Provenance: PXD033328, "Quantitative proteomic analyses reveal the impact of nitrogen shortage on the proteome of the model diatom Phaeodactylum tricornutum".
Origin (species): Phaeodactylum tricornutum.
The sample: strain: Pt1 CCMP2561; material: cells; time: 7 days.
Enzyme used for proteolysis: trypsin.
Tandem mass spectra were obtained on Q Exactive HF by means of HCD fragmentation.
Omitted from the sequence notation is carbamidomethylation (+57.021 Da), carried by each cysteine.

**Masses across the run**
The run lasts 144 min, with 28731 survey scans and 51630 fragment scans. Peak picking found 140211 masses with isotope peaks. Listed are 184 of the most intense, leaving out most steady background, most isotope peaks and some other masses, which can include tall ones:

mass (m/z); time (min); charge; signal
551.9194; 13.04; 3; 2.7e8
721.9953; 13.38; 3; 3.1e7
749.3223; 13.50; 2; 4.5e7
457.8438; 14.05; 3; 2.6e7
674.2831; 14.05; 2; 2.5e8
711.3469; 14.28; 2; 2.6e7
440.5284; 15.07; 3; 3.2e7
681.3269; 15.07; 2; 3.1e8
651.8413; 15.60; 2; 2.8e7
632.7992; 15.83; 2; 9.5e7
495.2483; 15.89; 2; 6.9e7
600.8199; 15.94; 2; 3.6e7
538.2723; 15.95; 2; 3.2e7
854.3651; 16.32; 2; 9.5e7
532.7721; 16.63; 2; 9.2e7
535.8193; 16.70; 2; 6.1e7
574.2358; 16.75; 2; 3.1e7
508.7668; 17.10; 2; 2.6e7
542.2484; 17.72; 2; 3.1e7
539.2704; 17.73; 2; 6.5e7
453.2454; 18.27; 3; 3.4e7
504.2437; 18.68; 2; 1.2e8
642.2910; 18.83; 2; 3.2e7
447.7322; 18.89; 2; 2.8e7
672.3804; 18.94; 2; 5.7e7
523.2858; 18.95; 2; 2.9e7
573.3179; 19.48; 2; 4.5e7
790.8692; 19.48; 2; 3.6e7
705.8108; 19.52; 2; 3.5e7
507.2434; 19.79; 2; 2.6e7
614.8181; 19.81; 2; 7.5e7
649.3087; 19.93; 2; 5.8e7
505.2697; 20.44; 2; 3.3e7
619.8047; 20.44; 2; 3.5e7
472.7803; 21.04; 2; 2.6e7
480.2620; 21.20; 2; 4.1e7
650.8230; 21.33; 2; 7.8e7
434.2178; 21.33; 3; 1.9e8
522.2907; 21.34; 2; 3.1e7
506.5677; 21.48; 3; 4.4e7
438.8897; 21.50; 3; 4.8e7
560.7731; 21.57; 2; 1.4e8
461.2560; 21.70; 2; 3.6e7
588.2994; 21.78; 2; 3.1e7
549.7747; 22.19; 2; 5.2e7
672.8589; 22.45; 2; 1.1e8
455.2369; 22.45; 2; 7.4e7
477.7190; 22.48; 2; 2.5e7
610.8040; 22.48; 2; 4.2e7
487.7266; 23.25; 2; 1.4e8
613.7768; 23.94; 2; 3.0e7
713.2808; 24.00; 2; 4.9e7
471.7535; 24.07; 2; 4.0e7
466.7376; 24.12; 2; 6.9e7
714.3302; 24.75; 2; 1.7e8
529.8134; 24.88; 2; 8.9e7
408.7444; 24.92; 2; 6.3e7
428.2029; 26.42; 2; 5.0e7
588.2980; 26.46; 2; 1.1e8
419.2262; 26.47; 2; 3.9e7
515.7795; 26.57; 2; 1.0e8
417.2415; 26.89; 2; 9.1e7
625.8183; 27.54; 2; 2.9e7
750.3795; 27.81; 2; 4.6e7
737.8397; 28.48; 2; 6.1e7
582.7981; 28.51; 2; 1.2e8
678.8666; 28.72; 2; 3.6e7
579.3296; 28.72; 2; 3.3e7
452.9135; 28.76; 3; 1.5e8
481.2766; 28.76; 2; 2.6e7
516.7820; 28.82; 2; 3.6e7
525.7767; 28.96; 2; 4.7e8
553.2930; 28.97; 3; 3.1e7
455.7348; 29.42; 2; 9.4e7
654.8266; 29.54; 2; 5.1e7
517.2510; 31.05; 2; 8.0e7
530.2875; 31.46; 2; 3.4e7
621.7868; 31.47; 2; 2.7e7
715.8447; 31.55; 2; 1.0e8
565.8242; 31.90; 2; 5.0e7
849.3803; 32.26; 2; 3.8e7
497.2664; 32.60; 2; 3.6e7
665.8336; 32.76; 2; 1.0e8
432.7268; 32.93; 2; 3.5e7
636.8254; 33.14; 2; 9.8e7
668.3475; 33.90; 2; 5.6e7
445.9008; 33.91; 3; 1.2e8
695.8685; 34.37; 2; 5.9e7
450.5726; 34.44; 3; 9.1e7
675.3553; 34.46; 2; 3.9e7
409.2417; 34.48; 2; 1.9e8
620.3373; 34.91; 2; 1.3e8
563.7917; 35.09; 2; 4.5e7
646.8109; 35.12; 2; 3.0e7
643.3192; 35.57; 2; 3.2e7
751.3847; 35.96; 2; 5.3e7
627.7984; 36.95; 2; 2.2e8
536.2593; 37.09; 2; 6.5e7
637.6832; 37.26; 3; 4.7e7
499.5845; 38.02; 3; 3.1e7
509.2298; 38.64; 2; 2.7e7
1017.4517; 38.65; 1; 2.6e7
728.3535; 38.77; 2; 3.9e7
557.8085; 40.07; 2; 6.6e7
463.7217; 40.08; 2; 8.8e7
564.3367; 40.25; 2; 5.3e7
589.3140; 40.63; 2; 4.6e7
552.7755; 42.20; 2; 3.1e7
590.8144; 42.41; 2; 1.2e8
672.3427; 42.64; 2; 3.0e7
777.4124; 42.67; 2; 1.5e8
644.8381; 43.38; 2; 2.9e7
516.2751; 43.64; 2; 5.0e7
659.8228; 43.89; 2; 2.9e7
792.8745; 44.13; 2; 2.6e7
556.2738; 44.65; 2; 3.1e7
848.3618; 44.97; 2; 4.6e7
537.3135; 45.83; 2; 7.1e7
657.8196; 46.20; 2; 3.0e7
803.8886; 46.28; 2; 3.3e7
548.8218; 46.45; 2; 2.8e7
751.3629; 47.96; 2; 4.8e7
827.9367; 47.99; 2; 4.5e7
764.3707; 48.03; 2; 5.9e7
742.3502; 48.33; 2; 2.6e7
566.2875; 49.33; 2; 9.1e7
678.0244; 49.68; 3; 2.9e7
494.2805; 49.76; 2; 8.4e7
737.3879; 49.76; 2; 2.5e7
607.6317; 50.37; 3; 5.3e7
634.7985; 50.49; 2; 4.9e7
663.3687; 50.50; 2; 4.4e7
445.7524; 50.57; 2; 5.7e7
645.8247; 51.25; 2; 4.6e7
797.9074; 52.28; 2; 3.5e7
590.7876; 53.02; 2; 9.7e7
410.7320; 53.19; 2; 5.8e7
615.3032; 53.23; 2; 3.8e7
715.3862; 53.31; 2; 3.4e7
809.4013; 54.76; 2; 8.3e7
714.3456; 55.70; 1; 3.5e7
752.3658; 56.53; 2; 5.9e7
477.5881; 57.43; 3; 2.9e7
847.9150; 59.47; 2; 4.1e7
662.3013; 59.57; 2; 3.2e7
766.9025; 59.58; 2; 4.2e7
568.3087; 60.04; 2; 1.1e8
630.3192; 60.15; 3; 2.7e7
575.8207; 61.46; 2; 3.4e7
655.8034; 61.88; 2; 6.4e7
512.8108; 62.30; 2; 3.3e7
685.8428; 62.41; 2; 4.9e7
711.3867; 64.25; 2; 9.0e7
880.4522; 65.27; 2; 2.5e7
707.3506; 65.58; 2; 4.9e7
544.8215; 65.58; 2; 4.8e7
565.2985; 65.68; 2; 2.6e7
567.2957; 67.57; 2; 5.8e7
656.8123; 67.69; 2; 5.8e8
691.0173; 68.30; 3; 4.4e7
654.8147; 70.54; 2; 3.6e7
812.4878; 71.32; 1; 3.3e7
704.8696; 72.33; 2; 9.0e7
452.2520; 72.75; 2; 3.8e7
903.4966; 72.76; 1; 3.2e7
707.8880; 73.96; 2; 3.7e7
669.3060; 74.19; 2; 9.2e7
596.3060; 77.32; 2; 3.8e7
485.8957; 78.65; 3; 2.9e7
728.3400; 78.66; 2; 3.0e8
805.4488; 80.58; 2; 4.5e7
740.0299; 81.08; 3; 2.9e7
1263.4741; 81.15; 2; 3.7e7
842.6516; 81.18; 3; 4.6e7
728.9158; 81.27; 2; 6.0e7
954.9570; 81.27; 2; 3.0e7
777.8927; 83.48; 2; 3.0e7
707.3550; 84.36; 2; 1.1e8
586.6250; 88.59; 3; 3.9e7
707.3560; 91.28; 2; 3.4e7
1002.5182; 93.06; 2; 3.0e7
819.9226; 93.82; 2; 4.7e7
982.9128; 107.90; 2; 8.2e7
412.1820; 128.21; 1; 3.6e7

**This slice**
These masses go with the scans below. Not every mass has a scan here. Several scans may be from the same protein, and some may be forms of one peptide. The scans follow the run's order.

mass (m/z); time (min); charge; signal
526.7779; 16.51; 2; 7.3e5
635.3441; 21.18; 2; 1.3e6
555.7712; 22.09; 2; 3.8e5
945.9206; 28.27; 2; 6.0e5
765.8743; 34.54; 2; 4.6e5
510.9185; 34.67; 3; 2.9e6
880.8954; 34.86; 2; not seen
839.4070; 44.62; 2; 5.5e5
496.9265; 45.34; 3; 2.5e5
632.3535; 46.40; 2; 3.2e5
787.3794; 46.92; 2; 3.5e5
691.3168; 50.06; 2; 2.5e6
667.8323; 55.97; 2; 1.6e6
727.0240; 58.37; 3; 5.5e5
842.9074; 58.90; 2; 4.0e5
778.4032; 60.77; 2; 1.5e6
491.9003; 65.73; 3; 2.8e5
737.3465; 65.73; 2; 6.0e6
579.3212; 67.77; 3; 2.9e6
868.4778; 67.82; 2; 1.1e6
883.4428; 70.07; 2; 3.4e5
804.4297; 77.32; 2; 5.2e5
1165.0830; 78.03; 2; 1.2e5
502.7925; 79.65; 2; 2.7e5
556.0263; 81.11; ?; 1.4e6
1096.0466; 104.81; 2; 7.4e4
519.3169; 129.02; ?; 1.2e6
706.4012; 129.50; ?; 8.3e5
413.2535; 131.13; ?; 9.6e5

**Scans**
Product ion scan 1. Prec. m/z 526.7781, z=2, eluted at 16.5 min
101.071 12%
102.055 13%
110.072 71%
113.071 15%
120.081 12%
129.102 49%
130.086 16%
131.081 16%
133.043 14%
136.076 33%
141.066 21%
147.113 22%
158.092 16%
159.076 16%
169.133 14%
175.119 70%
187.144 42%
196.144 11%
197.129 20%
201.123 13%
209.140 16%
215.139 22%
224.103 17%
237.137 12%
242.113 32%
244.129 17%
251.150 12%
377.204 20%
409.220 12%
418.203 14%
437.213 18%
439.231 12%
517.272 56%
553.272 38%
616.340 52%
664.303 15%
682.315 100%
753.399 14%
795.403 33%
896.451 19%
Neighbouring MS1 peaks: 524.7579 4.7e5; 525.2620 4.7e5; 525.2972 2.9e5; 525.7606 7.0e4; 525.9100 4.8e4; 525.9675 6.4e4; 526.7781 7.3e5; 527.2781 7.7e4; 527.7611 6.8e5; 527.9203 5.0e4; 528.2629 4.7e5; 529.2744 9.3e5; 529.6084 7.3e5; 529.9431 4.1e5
Peak annotations:
- y1 +R, 175.119
- y4 +AGD, 418.203
- y5 +V, 517.272
- y6 +V, 616.340
- y7 +H, 753.399
- y7++, 377.204
- b4, 437.213
- y1-NH3, 158.092
- a2, 159.076
- a4, 409.220
- immonium H, 110.072
First choice: ADLHVVAGDR
Confidence: high
Also possible: none
Protein: persulfide dioxygenase (GLO_1, B7GDI2)

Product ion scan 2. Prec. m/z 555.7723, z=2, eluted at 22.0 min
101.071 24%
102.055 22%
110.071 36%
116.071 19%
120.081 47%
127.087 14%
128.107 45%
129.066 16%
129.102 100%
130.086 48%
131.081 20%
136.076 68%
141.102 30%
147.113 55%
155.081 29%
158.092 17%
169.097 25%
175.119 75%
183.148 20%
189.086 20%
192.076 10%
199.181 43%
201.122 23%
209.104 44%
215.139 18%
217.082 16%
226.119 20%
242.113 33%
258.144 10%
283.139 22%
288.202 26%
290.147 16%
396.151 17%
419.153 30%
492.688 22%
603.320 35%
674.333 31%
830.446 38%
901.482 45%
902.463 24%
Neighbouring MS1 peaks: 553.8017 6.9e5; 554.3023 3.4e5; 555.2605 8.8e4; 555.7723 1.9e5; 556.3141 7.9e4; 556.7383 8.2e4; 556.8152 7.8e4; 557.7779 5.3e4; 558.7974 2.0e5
Peak annotations:
- y1 +R, 175.119
- y5, 674.333
- b2 +AH, 209.104
- y1-NH3, 158.092
- immonium E, 102.055
- immonium H, 110.071
First choice: AHIDLPECR
Confidence: fairly high
Also possible: none
Protein: GTP cyclohydrolase II (PHATRDRAFT_42619, B7FNY5)

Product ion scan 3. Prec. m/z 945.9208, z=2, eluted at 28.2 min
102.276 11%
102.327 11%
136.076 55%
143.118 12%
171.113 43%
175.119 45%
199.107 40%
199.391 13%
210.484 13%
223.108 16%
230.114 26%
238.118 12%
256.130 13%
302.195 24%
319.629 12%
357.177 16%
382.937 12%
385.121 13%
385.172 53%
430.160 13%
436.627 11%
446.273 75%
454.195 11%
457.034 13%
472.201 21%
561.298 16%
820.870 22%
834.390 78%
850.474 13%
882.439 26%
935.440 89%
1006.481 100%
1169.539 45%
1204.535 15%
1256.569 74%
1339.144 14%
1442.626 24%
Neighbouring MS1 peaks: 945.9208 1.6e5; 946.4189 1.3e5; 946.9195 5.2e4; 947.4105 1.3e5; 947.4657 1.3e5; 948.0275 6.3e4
Peak annotations:
- y1 +R, 175.119
- y4 +GTI, 446.273
- y5 +D, 561.298
- y8 +GSE, 834.390
- y9 +T, 935.440
- y10 +A, 1006.481
- y11 +Y, 1169.539
- y12 +S, 1256.569
- y14 +GE, 1442.626
- y16++ +PT, 820.870
- a2, 223.108
- int(PT-CO), 171.113
- int(PT), 199.107
- int(ATG), 230.114
- int(PTG-H2O), 238.118
- int(PTG), 256.130
- int(PTGE), 385.172
- int(PTGES), 472.201
- immonium Y, 136.076
First choice: YSPTGESYATGSEDGTIR
Confidence: high
Also possible: none
Protein: Serine-threonine kinase receptor-associated protein (PHATRDRAFT_29212, B7G5M1)

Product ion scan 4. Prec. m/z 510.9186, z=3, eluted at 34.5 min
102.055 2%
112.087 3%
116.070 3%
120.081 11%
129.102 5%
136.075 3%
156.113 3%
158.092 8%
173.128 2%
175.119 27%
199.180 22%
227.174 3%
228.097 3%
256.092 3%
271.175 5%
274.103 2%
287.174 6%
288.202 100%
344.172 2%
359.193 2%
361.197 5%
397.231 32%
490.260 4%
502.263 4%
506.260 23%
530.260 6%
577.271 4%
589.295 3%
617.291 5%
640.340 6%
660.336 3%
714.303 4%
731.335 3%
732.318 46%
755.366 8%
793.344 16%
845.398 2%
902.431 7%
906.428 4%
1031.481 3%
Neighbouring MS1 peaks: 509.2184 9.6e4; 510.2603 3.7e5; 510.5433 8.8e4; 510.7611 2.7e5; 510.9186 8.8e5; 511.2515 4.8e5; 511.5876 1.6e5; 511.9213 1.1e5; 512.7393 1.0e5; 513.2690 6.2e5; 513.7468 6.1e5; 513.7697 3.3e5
Peak annotations:
- y1 +R, 175.119
- y5, 640.340
- y6 +D, 755.366
- y7 +F, 902.431
- y8 +E, 1031.481
- b2 +LI, 227.174
- y1-NH3, 158.092
- a2, 199.180
- int(DGT-H2O), 256.092
- int(DGT), 274.103
- immonium E, 102.055
- immonium R-NH3, 112.087
- immonium F, 120.081
- immonium Y, 136.075
First choice: LIDGTEFDSSYKR
Confidence: high
Also possible: none
Protein: peptidylprolyl isomerase (PHATRDRAFT_9400, B7FPT3)

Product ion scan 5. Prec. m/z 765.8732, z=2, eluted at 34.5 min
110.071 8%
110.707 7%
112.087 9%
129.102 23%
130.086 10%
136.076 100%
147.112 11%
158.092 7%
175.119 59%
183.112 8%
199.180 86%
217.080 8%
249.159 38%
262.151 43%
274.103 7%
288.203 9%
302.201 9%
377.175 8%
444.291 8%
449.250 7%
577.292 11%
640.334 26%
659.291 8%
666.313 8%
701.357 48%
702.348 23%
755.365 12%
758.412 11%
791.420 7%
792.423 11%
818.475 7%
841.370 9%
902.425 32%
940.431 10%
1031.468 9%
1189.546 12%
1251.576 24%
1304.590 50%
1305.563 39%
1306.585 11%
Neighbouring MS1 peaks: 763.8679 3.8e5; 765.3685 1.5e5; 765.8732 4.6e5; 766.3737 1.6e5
Same neutral mass as scan 4, at another charge and at about the same time. The peaks in common include that scan's y1, y5, y6, y7 and y8.
Peak annotations:
- y1 +R, 175.119
- y5, 640.334
- y6 +D, 755.365
- y7 +F, 902.425
- y8 +E, 1031.468
- y10 +GT, 1189.546
- y11 +D, 1304.590
- y1-NH3, 158.092
- y3-NH3, 449.250
- a2, 199.180
- int(DGT), 274.103
- immonium R-NH3, 112.087
- immonium Y, 136.076
First choice: LIDGTEFDSSYKR
Confidence: high
Also possible: none
Protein: peptidylprolyl isomerase (PHATRDRAFT_9400, B7FPT3)

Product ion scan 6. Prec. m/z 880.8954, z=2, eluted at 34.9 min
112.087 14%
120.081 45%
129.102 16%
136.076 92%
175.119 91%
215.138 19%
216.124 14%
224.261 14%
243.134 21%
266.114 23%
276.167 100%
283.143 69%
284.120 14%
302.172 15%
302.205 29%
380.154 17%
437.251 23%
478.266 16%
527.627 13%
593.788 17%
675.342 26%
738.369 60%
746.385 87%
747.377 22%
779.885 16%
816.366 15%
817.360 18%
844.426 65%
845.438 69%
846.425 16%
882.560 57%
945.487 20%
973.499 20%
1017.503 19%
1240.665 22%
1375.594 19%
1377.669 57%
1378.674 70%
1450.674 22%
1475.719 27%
Peak annotations:
- y1 +R, 175.119
- y2 +T, 276.167
- y6, 675.342
- y7 +A, 746.385
- y8 +V, 845.438
- y9 +Q, 973.499
- y13, 1450.674
- y11-NH3++, 593.788
- b3-H2O, 380.154
- a2, 283.143
- immonium R-NH3, 112.087
- immonium F, 120.081
- immonium Y, 136.076
First choice: YFSCTEQVAGVQDTR
Confidence: high
Also possible: none
Protein: GTP cyclohydrolase II (PHATRDRAFT_42619, B7FNY5)

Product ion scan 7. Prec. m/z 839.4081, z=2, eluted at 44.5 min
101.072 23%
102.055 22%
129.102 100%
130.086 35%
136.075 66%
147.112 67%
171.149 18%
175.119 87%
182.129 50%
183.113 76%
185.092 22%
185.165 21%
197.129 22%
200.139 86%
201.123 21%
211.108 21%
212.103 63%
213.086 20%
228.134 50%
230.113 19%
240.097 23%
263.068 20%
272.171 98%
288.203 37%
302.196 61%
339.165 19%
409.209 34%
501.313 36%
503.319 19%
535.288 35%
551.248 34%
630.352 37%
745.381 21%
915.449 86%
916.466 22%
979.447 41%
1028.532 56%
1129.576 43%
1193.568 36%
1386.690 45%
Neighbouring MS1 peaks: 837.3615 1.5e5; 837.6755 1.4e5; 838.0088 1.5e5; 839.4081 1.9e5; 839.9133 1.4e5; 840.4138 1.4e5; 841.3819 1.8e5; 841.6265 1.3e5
Peak annotations:
- y1 +R, 175.119
- y2 +L, 288.203
- y4 +NV, 501.313
- y5 +E, 630.352
- y6 +D, 745.381
- y8 +SM[Oxidation], 979.447
- y10 +TL, 1193.568
- b2 +QV, 228.134
- y8-CH4SO, 915.449
- y9-CH4SO, 1028.532
- y10-CH4SO, 1129.576
- y12-CH4SO, 1386.690
- b2-NH3, 211.108
- b3-H2O, 339.165
- a1, 101.072
- a2, 200.139
- immonium E, 102.055
First choice: QVEQTLSM[Oxidation]DENVLR
Confidence: high
Also possible: none
Protein: Ribosomal protein S6 (PHATRDRAFT_39131, B7G7X0)

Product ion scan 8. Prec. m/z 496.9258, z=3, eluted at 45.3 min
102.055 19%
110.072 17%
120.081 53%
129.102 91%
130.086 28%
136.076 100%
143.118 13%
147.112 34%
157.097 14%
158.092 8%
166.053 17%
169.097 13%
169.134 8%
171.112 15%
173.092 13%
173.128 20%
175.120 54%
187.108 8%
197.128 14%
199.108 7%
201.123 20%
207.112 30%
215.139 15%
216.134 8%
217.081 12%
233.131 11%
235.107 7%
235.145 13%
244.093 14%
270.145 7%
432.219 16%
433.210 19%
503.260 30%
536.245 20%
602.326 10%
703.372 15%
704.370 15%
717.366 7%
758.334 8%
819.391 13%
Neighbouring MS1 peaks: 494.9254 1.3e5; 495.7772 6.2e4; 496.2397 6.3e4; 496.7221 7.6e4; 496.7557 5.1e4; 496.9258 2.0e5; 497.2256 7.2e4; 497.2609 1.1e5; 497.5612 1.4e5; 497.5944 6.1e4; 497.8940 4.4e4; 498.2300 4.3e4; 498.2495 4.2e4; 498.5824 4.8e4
Peak annotations:
- y1 +R, 175.120
- y4 +AGE, 432.219
- y5 +A, 503.260
- y6 +V, 602.326
- y7 +T, 703.372
- y1-NH3, 158.092
- immonium E, 102.055
First choice: TTAGQDVLTVAAGER
Confidence: fairly high
Also possible: none
Protein: Serine-threonine kinase receptor-associated protein (PHATRDRAFT_29212, B7G5M1)

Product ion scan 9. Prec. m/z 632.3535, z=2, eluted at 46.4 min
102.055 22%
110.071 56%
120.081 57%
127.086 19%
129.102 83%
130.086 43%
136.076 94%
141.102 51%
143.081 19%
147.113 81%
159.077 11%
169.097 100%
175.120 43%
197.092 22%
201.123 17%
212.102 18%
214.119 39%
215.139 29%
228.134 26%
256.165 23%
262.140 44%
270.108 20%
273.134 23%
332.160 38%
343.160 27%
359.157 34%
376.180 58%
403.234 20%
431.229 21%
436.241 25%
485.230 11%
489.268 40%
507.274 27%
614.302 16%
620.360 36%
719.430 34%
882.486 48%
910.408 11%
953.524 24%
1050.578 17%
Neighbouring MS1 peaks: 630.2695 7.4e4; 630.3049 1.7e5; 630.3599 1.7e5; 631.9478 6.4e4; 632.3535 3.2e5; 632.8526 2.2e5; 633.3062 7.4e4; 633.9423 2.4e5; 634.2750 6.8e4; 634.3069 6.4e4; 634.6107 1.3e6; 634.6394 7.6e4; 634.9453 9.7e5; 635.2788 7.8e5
Peak annotations:
- y1 +K, 147.113
- y4 +TST, 436.241
- y5 +A, 507.274
- y6 +I, 620.360
- y7 +V, 719.430
- y8 +Y, 882.486
- y9 +A, 953.524
- y10 +P, 1050.578
- b2 +VN, 214.119
- y1-H2O, 129.102
- y1-NH3, 130.086
- y5-H2O, 489.268
- b2-NH3, 197.092
- int(PAY), 332.160
- int(PAYV), 431.229
- immonium Y, 136.076
First choice: VNPAYVIATSTK
Confidence: high
Also possible: none
Protein: 60S ribosomal protein L6 (PTTT1_LOCUS46281, A0A8J9TCI9)

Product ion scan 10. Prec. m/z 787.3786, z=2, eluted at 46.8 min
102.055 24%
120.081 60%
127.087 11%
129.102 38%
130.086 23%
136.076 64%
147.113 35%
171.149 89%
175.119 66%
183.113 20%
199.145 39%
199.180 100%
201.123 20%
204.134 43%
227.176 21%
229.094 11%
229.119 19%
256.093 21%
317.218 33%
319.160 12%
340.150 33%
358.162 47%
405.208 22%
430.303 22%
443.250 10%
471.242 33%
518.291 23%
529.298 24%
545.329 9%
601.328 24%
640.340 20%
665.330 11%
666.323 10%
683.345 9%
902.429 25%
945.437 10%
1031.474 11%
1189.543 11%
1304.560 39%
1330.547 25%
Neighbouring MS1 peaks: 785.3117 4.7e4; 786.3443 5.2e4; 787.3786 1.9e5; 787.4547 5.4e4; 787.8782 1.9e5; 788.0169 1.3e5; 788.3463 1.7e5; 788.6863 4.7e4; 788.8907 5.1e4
Peak annotations: none made
First choice: unassigned

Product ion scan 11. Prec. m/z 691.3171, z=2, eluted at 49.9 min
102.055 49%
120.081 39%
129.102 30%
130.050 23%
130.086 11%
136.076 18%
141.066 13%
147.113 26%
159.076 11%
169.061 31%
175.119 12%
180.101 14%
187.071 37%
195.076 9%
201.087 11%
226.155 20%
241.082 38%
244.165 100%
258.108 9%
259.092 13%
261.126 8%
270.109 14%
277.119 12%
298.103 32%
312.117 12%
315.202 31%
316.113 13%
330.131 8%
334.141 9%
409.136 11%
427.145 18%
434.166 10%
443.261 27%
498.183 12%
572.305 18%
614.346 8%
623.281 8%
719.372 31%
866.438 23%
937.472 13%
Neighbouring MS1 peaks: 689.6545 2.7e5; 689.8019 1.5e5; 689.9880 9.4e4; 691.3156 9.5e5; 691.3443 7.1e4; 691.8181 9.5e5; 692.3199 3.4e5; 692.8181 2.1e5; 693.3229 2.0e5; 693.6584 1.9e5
Peak annotations:
- y1 +K, 147.113
- y2 +P, 244.165
- y3 +A, 315.202
- y5 +GA, 443.261
- y6 +E, 572.305
- y7 +F, 719.372
- y8 +F, 866.438
- y9 +A, 937.472
- b2 +EG, 187.071
- b3 +E, 316.113
- y1-H2O, 129.102
- y1-NH3, 130.086
- y2-H2O, 226.155
- b2-H2O, 169.061
- b3-H2O, 298.103
- b4-H2O, 427.145
- b5-H2O, 498.183
- a1, 102.055
- a2, 159.076
- int(EA), 201.087
- int(EE-H2O), 241.082
- int(EGA), 258.108
- int(EE), 259.092
- int(FE), 277.119
- int(EEA-H2O), 312.117
- int(EEA), 330.131
- int(FEG), 334.141
- immonium F, 120.081
First choice: EGEEAFFEGAAPK
Confidence: high
Also possible: none
Protein: 60S ribosomal protein L6 (PTTT1_LOCUS46281, A0A8J9TCI9)

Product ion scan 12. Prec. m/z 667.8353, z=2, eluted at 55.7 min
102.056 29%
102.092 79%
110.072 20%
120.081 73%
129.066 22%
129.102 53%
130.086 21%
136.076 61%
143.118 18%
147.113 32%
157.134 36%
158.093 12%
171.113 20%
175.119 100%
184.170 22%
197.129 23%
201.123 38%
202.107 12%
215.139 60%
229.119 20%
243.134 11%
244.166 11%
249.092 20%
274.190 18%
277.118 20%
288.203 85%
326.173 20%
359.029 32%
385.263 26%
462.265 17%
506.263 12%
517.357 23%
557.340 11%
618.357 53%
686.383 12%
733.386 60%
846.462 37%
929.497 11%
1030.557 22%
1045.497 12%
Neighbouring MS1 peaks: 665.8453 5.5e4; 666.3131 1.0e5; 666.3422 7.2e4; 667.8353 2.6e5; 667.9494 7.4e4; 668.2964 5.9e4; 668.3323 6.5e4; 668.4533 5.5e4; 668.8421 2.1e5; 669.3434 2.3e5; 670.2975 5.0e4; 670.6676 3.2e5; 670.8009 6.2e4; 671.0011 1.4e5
Peak annotations:
- y1 +R, 175.119
- y2 +I, 288.203
- y5 +ATP, 557.340
- y6 +E, 686.383
- y1-NH3, 158.093
- a1, 102.056
- immonium F, 120.081
First choice: ESLDGFEATPIR
Confidence: fairly high
Also possible: none
Protein: GTPase Der (PHATRDRAFT_17172, B7FRD0)

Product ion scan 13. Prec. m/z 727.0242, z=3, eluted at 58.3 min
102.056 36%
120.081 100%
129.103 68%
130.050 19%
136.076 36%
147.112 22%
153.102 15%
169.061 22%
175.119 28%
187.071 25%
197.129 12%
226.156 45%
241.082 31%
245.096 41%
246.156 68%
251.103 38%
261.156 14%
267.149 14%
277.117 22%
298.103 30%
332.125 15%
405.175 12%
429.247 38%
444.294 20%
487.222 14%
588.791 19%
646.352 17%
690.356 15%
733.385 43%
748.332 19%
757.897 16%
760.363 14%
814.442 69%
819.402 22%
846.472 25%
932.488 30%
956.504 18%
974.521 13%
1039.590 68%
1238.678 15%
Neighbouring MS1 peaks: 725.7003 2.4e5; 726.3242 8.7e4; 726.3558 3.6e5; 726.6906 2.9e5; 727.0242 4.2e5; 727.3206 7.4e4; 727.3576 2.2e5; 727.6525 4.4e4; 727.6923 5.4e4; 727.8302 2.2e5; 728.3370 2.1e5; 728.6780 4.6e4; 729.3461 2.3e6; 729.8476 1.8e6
Peak annotations:
- y1 +R, 175.119
- y2 +A, 246.156
- y6, 646.352
- y8 +PA, 814.442
- y10 +PK, 1039.590
- y13 +GAA, 1238.678
- y15++ +FE, 757.897
- b2 +EG, 187.071
- b2-H2O, 169.061
- b3-H2O, 298.103
- a1, 102.056
- int(PK), 226.156
- int(FE), 277.117
- int(FEGA), 405.175
- immonium F, 120.081
First choice: EGEEAFFEGAAPKPAVVSDAR as its M+2 isotope
Confidence: fairly high
Also possible: none
Protein: 60S ribosomal protein L6 (PTTT1_LOCUS46281, A0A8J9TCI9)

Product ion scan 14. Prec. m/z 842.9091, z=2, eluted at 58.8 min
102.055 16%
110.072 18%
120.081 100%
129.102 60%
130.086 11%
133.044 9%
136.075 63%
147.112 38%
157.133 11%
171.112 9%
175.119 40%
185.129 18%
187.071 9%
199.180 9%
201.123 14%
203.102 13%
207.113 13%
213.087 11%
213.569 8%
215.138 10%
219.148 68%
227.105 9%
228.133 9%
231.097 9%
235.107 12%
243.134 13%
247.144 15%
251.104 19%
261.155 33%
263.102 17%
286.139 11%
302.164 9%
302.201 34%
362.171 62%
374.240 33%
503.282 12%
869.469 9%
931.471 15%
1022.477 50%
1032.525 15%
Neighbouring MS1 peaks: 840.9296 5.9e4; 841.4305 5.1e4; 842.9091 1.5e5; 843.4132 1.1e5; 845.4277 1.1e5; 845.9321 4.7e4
Peak annotations:
- y1 +K, 147.112
- y2 +N, 261.155
- y3 +L, 374.240
- y4 +E, 503.282
- y8, 931.471
- y9 +T, 1032.525
- b2 +VF, 247.144
- b3 +D, 362.171
- y1-H2O, 129.102
- y1-NH3, 130.086
- a2, 219.148
- int(GE), 187.071
- int(EL-CO), 215.138
- int(LN), 228.133
- int(FD-CO), 235.107
- int(EL), 243.134
- int(FD), 263.102
- immonium E, 102.055
- immonium F, 120.081
- immonium Y, 136.075
First choice: VFDYQTGEELELNK
Confidence: high
Also possible: none
Protein: Serine-threonine kinase receptor-associated protein (PHATRDRAFT_29212, B7G5M1)

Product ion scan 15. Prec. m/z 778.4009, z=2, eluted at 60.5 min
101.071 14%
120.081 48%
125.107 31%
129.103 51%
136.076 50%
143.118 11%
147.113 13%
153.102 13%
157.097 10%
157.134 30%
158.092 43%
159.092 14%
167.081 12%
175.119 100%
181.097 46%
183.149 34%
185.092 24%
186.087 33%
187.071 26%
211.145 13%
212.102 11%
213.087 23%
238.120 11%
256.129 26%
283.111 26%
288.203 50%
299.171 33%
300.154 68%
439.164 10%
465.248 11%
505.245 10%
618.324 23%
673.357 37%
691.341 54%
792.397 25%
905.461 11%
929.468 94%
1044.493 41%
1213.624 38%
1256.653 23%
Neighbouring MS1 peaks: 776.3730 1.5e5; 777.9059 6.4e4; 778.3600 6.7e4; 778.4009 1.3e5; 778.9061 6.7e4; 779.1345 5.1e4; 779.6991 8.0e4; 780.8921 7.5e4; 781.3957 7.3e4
Peak annotations:
- y1 +R, 175.119
- y5, 618.324
- y8 +PVD, 929.468
- y9 +D, 1044.493
- y11 +LV, 1256.653
- b2 +DA, 187.071
- b3 +I, 300.154
- y1-NH3, 158.092
- immonium Q, 101.071
First choice: DAILVDPVDTQVDR
Confidence: fairly high
Also possible: none
Protein: persulfide dioxygenase (GLO_1, B7GDI2)

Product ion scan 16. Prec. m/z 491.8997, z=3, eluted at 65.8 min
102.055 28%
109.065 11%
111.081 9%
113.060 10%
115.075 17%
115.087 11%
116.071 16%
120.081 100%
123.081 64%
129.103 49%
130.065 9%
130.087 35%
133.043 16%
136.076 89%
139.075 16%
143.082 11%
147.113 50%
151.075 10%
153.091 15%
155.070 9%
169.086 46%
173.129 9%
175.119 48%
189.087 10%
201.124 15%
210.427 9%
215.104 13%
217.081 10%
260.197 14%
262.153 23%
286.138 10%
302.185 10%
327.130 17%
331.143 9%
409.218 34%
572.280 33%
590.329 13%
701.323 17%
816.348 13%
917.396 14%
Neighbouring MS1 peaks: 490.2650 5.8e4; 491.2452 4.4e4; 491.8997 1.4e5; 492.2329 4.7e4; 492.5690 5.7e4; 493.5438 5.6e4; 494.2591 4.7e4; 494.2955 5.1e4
Peak annotations:
- y1 +R, 175.119
- y2 +S, 262.153
- y3 +F, 409.218
- y4 +Y, 572.280
- y5 +E, 701.323
- y6 +D, 816.348
- y7 +T, 917.396
- b2 +VD, 215.104
- b3 +A, 286.138
- int(AA-CO), 115.087
- int(AA), 143.082
- int(SI-CO), 173.129
- int(TD-CO), 189.087
- int(SI), 201.124
- int(TD), 217.081
- immonium E, 102.055
- immonium F, 120.081
- immonium Y, 136.076
First choice: VDAASITDEYFSR
Confidence: high
Also possible: none
Protein: 60S ribosomal protein L6 (PTTT1_LOCUS46281, A0A8J9TCI9)

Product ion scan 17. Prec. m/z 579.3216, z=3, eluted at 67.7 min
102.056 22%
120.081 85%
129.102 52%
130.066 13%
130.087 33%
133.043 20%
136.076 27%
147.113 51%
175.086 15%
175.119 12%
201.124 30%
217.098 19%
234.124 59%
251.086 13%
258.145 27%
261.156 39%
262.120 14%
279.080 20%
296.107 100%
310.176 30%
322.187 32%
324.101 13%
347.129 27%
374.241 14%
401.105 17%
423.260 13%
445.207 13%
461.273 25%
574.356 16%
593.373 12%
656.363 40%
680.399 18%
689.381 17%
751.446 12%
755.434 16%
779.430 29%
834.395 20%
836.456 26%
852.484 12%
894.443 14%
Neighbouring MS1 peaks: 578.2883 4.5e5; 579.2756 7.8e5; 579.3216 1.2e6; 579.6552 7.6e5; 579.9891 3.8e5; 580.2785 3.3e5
Peak annotations:
- y1 +K, 147.113
- y2 +Y, 310.176
- y3 +L, 423.260
- y5 +GL, 593.373
- y6 +S, 680.399
- y7 +A, 751.446
- y8 +T, 852.484
- b6, 656.363
- b7 +V, 755.434
- y1-H2O, 129.102
- y1-NH3, 130.087
- int(SGL), 258.145
- immonium E, 102.056
- immonium Y, 136.076
First choice: KLEEGVVETASGLLYK
Confidence: high
Also possible: none
Protein: peptidylprolyl isomerase (PHATRDRAFT_9400, B7FPT3)

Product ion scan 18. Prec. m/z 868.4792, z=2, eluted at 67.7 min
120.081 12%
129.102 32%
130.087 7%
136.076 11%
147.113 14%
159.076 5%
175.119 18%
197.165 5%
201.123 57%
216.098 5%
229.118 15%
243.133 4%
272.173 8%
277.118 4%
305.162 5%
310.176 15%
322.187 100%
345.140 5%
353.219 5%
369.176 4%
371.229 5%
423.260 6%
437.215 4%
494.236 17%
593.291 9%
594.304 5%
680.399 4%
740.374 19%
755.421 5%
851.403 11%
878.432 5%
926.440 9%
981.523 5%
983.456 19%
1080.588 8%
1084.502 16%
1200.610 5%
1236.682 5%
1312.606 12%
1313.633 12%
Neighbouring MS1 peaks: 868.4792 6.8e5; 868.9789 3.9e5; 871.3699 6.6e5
Same neutral mass as scan 17, in a different charge state and at about the same time. Recurring here: scan 17's y1, y2, y3 and y6.
Peak annotations:
- y1 +K, 147.113
- y2 +Y, 310.176
- y3 +L, 423.260
- y6 +SGL, 680.399
- y9 +ETA, 981.523
- y10 +V, 1080.588
- y12 +GV, 1236.682
- b3 +KLE, 371.229
- b12, 1200.610
- y1-H2O, 129.102
- y1-NH3, 130.087
- b3-H2O, 353.219
- immonium Y, 136.076
First choice: KLEEGVVETASGLLYK
Confidence: high
Also possible: none
Protein: peptidylprolyl isomerase (PHATRDRAFT_9400, B7FPT3)

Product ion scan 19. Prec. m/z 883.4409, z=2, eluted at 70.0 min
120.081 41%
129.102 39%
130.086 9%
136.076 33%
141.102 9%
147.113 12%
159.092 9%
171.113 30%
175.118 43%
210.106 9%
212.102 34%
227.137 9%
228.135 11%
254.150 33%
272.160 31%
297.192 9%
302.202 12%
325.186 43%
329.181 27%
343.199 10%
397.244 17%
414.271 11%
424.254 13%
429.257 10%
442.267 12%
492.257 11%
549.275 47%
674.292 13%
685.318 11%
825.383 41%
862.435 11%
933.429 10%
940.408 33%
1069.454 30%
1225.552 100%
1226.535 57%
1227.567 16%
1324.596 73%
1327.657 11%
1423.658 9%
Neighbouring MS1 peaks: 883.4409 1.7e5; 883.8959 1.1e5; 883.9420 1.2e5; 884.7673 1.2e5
Peak annotations:
- y1 +R, 175.118
- y4 +PGY, 492.257
- y5 +G, 549.275
- y7 +FE, 825.383
- y8 +D, 940.408
- y9 +E, 1069.454
- y11 +GV, 1225.552
- y12 +V, 1324.596
- y13 +V, 1423.658
- b2 +LG, 171.113
- b3 +T, 272.160
- b4 +A, 343.199
- b5 +V, 442.267
- b3-H2O, 254.150
- b4-H2O, 325.186
- b5-H2O, 424.254
- a5, 414.271
- int(GPG), 212.102
- int(GTAV), 329.181
- immonium F, 120.081
- immonium Y, 136.076
First choice: LGTAVVGVEDFEGPGYR
Confidence: high
Also possible: none
Protein: NADH:ubiquinone reductase (non-electrogenic) (PHATRDRAFT_11373, B7FV69)

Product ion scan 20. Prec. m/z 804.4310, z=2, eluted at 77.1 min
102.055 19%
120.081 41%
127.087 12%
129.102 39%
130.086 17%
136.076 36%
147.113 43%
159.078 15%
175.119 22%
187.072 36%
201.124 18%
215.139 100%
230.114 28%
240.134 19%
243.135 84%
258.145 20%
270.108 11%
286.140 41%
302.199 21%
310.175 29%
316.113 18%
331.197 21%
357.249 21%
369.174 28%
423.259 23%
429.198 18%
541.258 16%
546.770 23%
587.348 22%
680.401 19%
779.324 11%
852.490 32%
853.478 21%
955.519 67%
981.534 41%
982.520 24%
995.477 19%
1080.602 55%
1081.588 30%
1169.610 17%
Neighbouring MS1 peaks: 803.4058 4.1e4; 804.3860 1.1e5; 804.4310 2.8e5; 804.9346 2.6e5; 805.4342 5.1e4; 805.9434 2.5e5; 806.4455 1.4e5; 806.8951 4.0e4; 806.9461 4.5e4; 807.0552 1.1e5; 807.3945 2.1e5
Against scan 17, this peptide measures about 128.10 Da lighter. Recurring here: scan 17's y1, y2, y3, y6 and y8.
Peak annotations:
- y1 +K, 147.113
- y2 +Y, 310.175
- y3 +L, 423.259
- y6 +SGL, 680.401
- y8 +TA, 852.490
- y9 +E, 981.534
- y10 +V, 1080.602
- b2 +LE, 243.135
- b4 +EG, 429.198
- y1-H2O, 129.102
- y1-NH3, 130.086
- a2, 215.139
- int(AS), 159.078
- int(EG), 187.072
- int(SGL-H2O), 240.134
- int(SGL), 258.145
- int(EGV), 286.140
- int(EEG), 316.113
- immonium E, 102.055
- immonium Y, 136.076
First choice: LEEGVVETASGLLYK
Confidence: high
Also possible: none
Protein: peptidylprolyl isomerase (PHATRDRAFT_9400, B7FPT3)

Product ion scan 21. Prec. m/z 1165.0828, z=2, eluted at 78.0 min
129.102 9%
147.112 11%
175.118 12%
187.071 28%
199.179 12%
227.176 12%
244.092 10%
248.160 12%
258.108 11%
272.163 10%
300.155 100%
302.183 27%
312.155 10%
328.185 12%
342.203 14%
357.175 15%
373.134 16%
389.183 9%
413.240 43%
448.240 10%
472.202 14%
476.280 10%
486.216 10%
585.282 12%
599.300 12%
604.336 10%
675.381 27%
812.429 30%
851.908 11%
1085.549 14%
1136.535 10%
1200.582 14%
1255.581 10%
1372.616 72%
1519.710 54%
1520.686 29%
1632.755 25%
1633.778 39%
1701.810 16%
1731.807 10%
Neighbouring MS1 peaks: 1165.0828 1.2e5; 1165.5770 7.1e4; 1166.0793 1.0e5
Peak annotations:
- y1 +K, 147.112
- y2 +T, 248.160
- y4 +EA, 448.240
- b2 +DA, 187.071
- b3 +I, 300.155
- b4 +L, 413.240
- y1-H2O, 129.102
- a3, 272.163
- int(VDP), 312.155
- int(LVD), 328.185
First choice: DAILVDPVDTQVDRDIDEATK as its M+1 isotope
Confidence: fairly high
Also possible: none
Protein: persulfide dioxygenase (GLO_1, B7GDI2)

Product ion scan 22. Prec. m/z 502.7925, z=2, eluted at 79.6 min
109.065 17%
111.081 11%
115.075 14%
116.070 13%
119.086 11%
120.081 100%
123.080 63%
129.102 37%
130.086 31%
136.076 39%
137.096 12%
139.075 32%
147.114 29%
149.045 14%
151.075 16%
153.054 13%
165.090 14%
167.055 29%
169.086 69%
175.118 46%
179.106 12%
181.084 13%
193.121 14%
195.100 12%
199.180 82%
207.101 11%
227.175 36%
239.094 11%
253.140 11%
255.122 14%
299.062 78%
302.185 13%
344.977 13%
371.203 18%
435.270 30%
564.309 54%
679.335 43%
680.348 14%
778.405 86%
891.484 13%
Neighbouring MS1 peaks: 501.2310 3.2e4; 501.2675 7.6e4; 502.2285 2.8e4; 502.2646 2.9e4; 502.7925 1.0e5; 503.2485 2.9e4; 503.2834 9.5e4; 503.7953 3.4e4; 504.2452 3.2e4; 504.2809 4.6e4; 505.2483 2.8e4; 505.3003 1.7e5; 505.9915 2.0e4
Peak annotations:
- y1 +R, 175.118
- y3 +FL, 435.270
- y4 +E, 564.309
- y5 +D, 679.335
- y6 +V, 778.405
- y7 +L, 891.484
- b2 +IL, 227.175
- a2, 199.180
- immonium F, 120.081
First choice: ILVDEFLR
Confidence: high
Also possible: none
Protein: NADH:ubiquinone reductase (non-electrogenic) (PHATRDRAFT_11373, B7FV69)

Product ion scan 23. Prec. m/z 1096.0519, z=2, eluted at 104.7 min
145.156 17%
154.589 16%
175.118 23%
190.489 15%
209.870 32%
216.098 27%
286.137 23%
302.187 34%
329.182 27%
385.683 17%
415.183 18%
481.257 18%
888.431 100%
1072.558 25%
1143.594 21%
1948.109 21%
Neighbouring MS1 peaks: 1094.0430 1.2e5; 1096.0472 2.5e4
Peak annotations:
- y1 +R, 175.118
- y8, 888.431
- y10 +AI, 1072.558
- y11 +A, 1143.594
- b2 +TN, 216.098
- b3 +I, 329.182
First choice: TNIIDSFEQAAIPTVTDAER
Confidence: fairly high
Also possible: none
Protein: NADH:ubiquinone reductase (non-electrogenic) (PHATRDRAFT_11373, B7FV69)

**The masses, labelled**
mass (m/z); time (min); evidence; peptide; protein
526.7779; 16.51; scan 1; ADLHVVAGDR; persulfide dioxygenase (B7GDI2)
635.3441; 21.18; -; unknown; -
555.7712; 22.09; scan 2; AHIDLPECR; GTP cyclohydrolase II (B7FNY5)
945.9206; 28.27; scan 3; YSPTGESYATGSEDGTIR; Serine-threonine kinase receptor-associated protein (B7G5M1)
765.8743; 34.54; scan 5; LIDGTEFDSSYKR; peptidylprolyl isomerase (B7FPT3)
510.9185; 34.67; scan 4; LIDGTEFDSSYKR; peptidylprolyl isomerase (B7FPT3)
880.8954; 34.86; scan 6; YFSCTEQVAGVQDTR; GTP cyclohydrolase II (B7FNY5)
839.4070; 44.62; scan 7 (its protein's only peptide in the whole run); QVEQTLSM[Oxidation]DENVLR; Ribosomal protein S6 (B7G7X0) (rests on one peptide)
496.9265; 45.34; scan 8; TTAGQDVLTVAAGER; Serine-threonine kinase receptor-associated protein (B7G5M1)
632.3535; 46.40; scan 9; VNPAYVIATSTK; 60S ribosomal protein L6 (A0A8J9TCI9)
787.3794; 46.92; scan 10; unknown; -
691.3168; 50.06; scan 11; EGEEAFFEGAAPK; 60S ribosomal protein L6 (A0A8J9TCI9)
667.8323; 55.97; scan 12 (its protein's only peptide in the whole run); ESLDGFEATPIR; GTPase Der (B7FRD0) (rests on one peptide)
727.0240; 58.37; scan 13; EGEEAFFEGAAPKPAVVSDAR as its M+2 isotope; 60S ribosomal protein L6 (A0A8J9TCI9)
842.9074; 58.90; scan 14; VFDYQTGEELELNK; Serine-threonine kinase receptor-associated protein (B7G5M1)
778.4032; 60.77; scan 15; DAILVDPVDTQVDR; persulfide dioxygenase (B7GDI2)
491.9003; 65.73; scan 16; VDAASITDEYFSR; 60S ribosomal protein L6 (A0A8J9TCI9)
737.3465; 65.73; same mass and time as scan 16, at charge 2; VDAASITDEYFSR; 60S ribosomal protein L6 (A0A8J9TCI9)
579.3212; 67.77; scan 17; KLEEGVVETASGLLYK; peptidylprolyl isomerase (B7FPT3)
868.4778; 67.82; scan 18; KLEEGVVETASGLLYK; peptidylprolyl isomerase (B7FPT3)
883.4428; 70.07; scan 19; LGTAVVGVEDFEGPGYR; NADH:ubiquinone reductase (non-electrogenic) (B7FV69)
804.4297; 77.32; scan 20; LEEGVVETASGLLYK; peptidylprolyl isomerase (B7FPT3)
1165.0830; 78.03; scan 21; DAILVDPVDTQVDRDIDEATK as its M+1 isotope; persulfide dioxygenase (B7GDI2)
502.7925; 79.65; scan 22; ILVDEFLR; NADH:ubiquinone reductase (non-electrogenic) (B7FV69)
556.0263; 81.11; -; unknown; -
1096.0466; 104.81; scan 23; TNIIDSFEQAAIPTVTDAER; NADH:ubiquinone reductase (non-electrogenic) (B7FV69)
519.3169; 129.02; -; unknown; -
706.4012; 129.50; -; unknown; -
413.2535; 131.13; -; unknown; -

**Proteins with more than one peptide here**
- Scans 1, 15 and 21: 3 peptides of persulfide dioxygenase (GLO_1, B7GDI2). These scans cover residues 22-42 and 85-94 of its 229 residues.
- Scans 2 and 6: 2 peptides of GTP cyclohydrolase II (PHATRDRAFT_42619, B7FNY5). These scans cover residues 202-210 and 385-399 of its 494 residues.
- Scans 3, 8 and 14: 3 peptides of Serine-threonine kinase receptor-associated protein (PHATRDRAFT_29212, B7G5M1). These scans cover residues 210-224, 271-284 and 295-312 of its 317 residues.
- Scans 4, 5, 17, 18 and 20: 3 peptides of peptidylprolyl isomerase (PHATRDRAFT_9400, B7FPT3). These scans cover residues 12-27 and 51-63 of its 133 residues.
- Scans 9, 11, 13 and 16: 4 peptides of 60S ribosomal protein L6 (PTTT1_LOCUS46281, A0A8J9TCI9). These scans cover residues 95-106, 112-124 and 131-151 of its 193 residues.
- Scans 19, 22 and 23: 3 peptides of NADH:ubiquinone reductase (non-electrogenic) (PHATRDRAFT_11373, B7FV69). These scans cover residues 138-157, 234-250 and 297-304 of its 441 residues.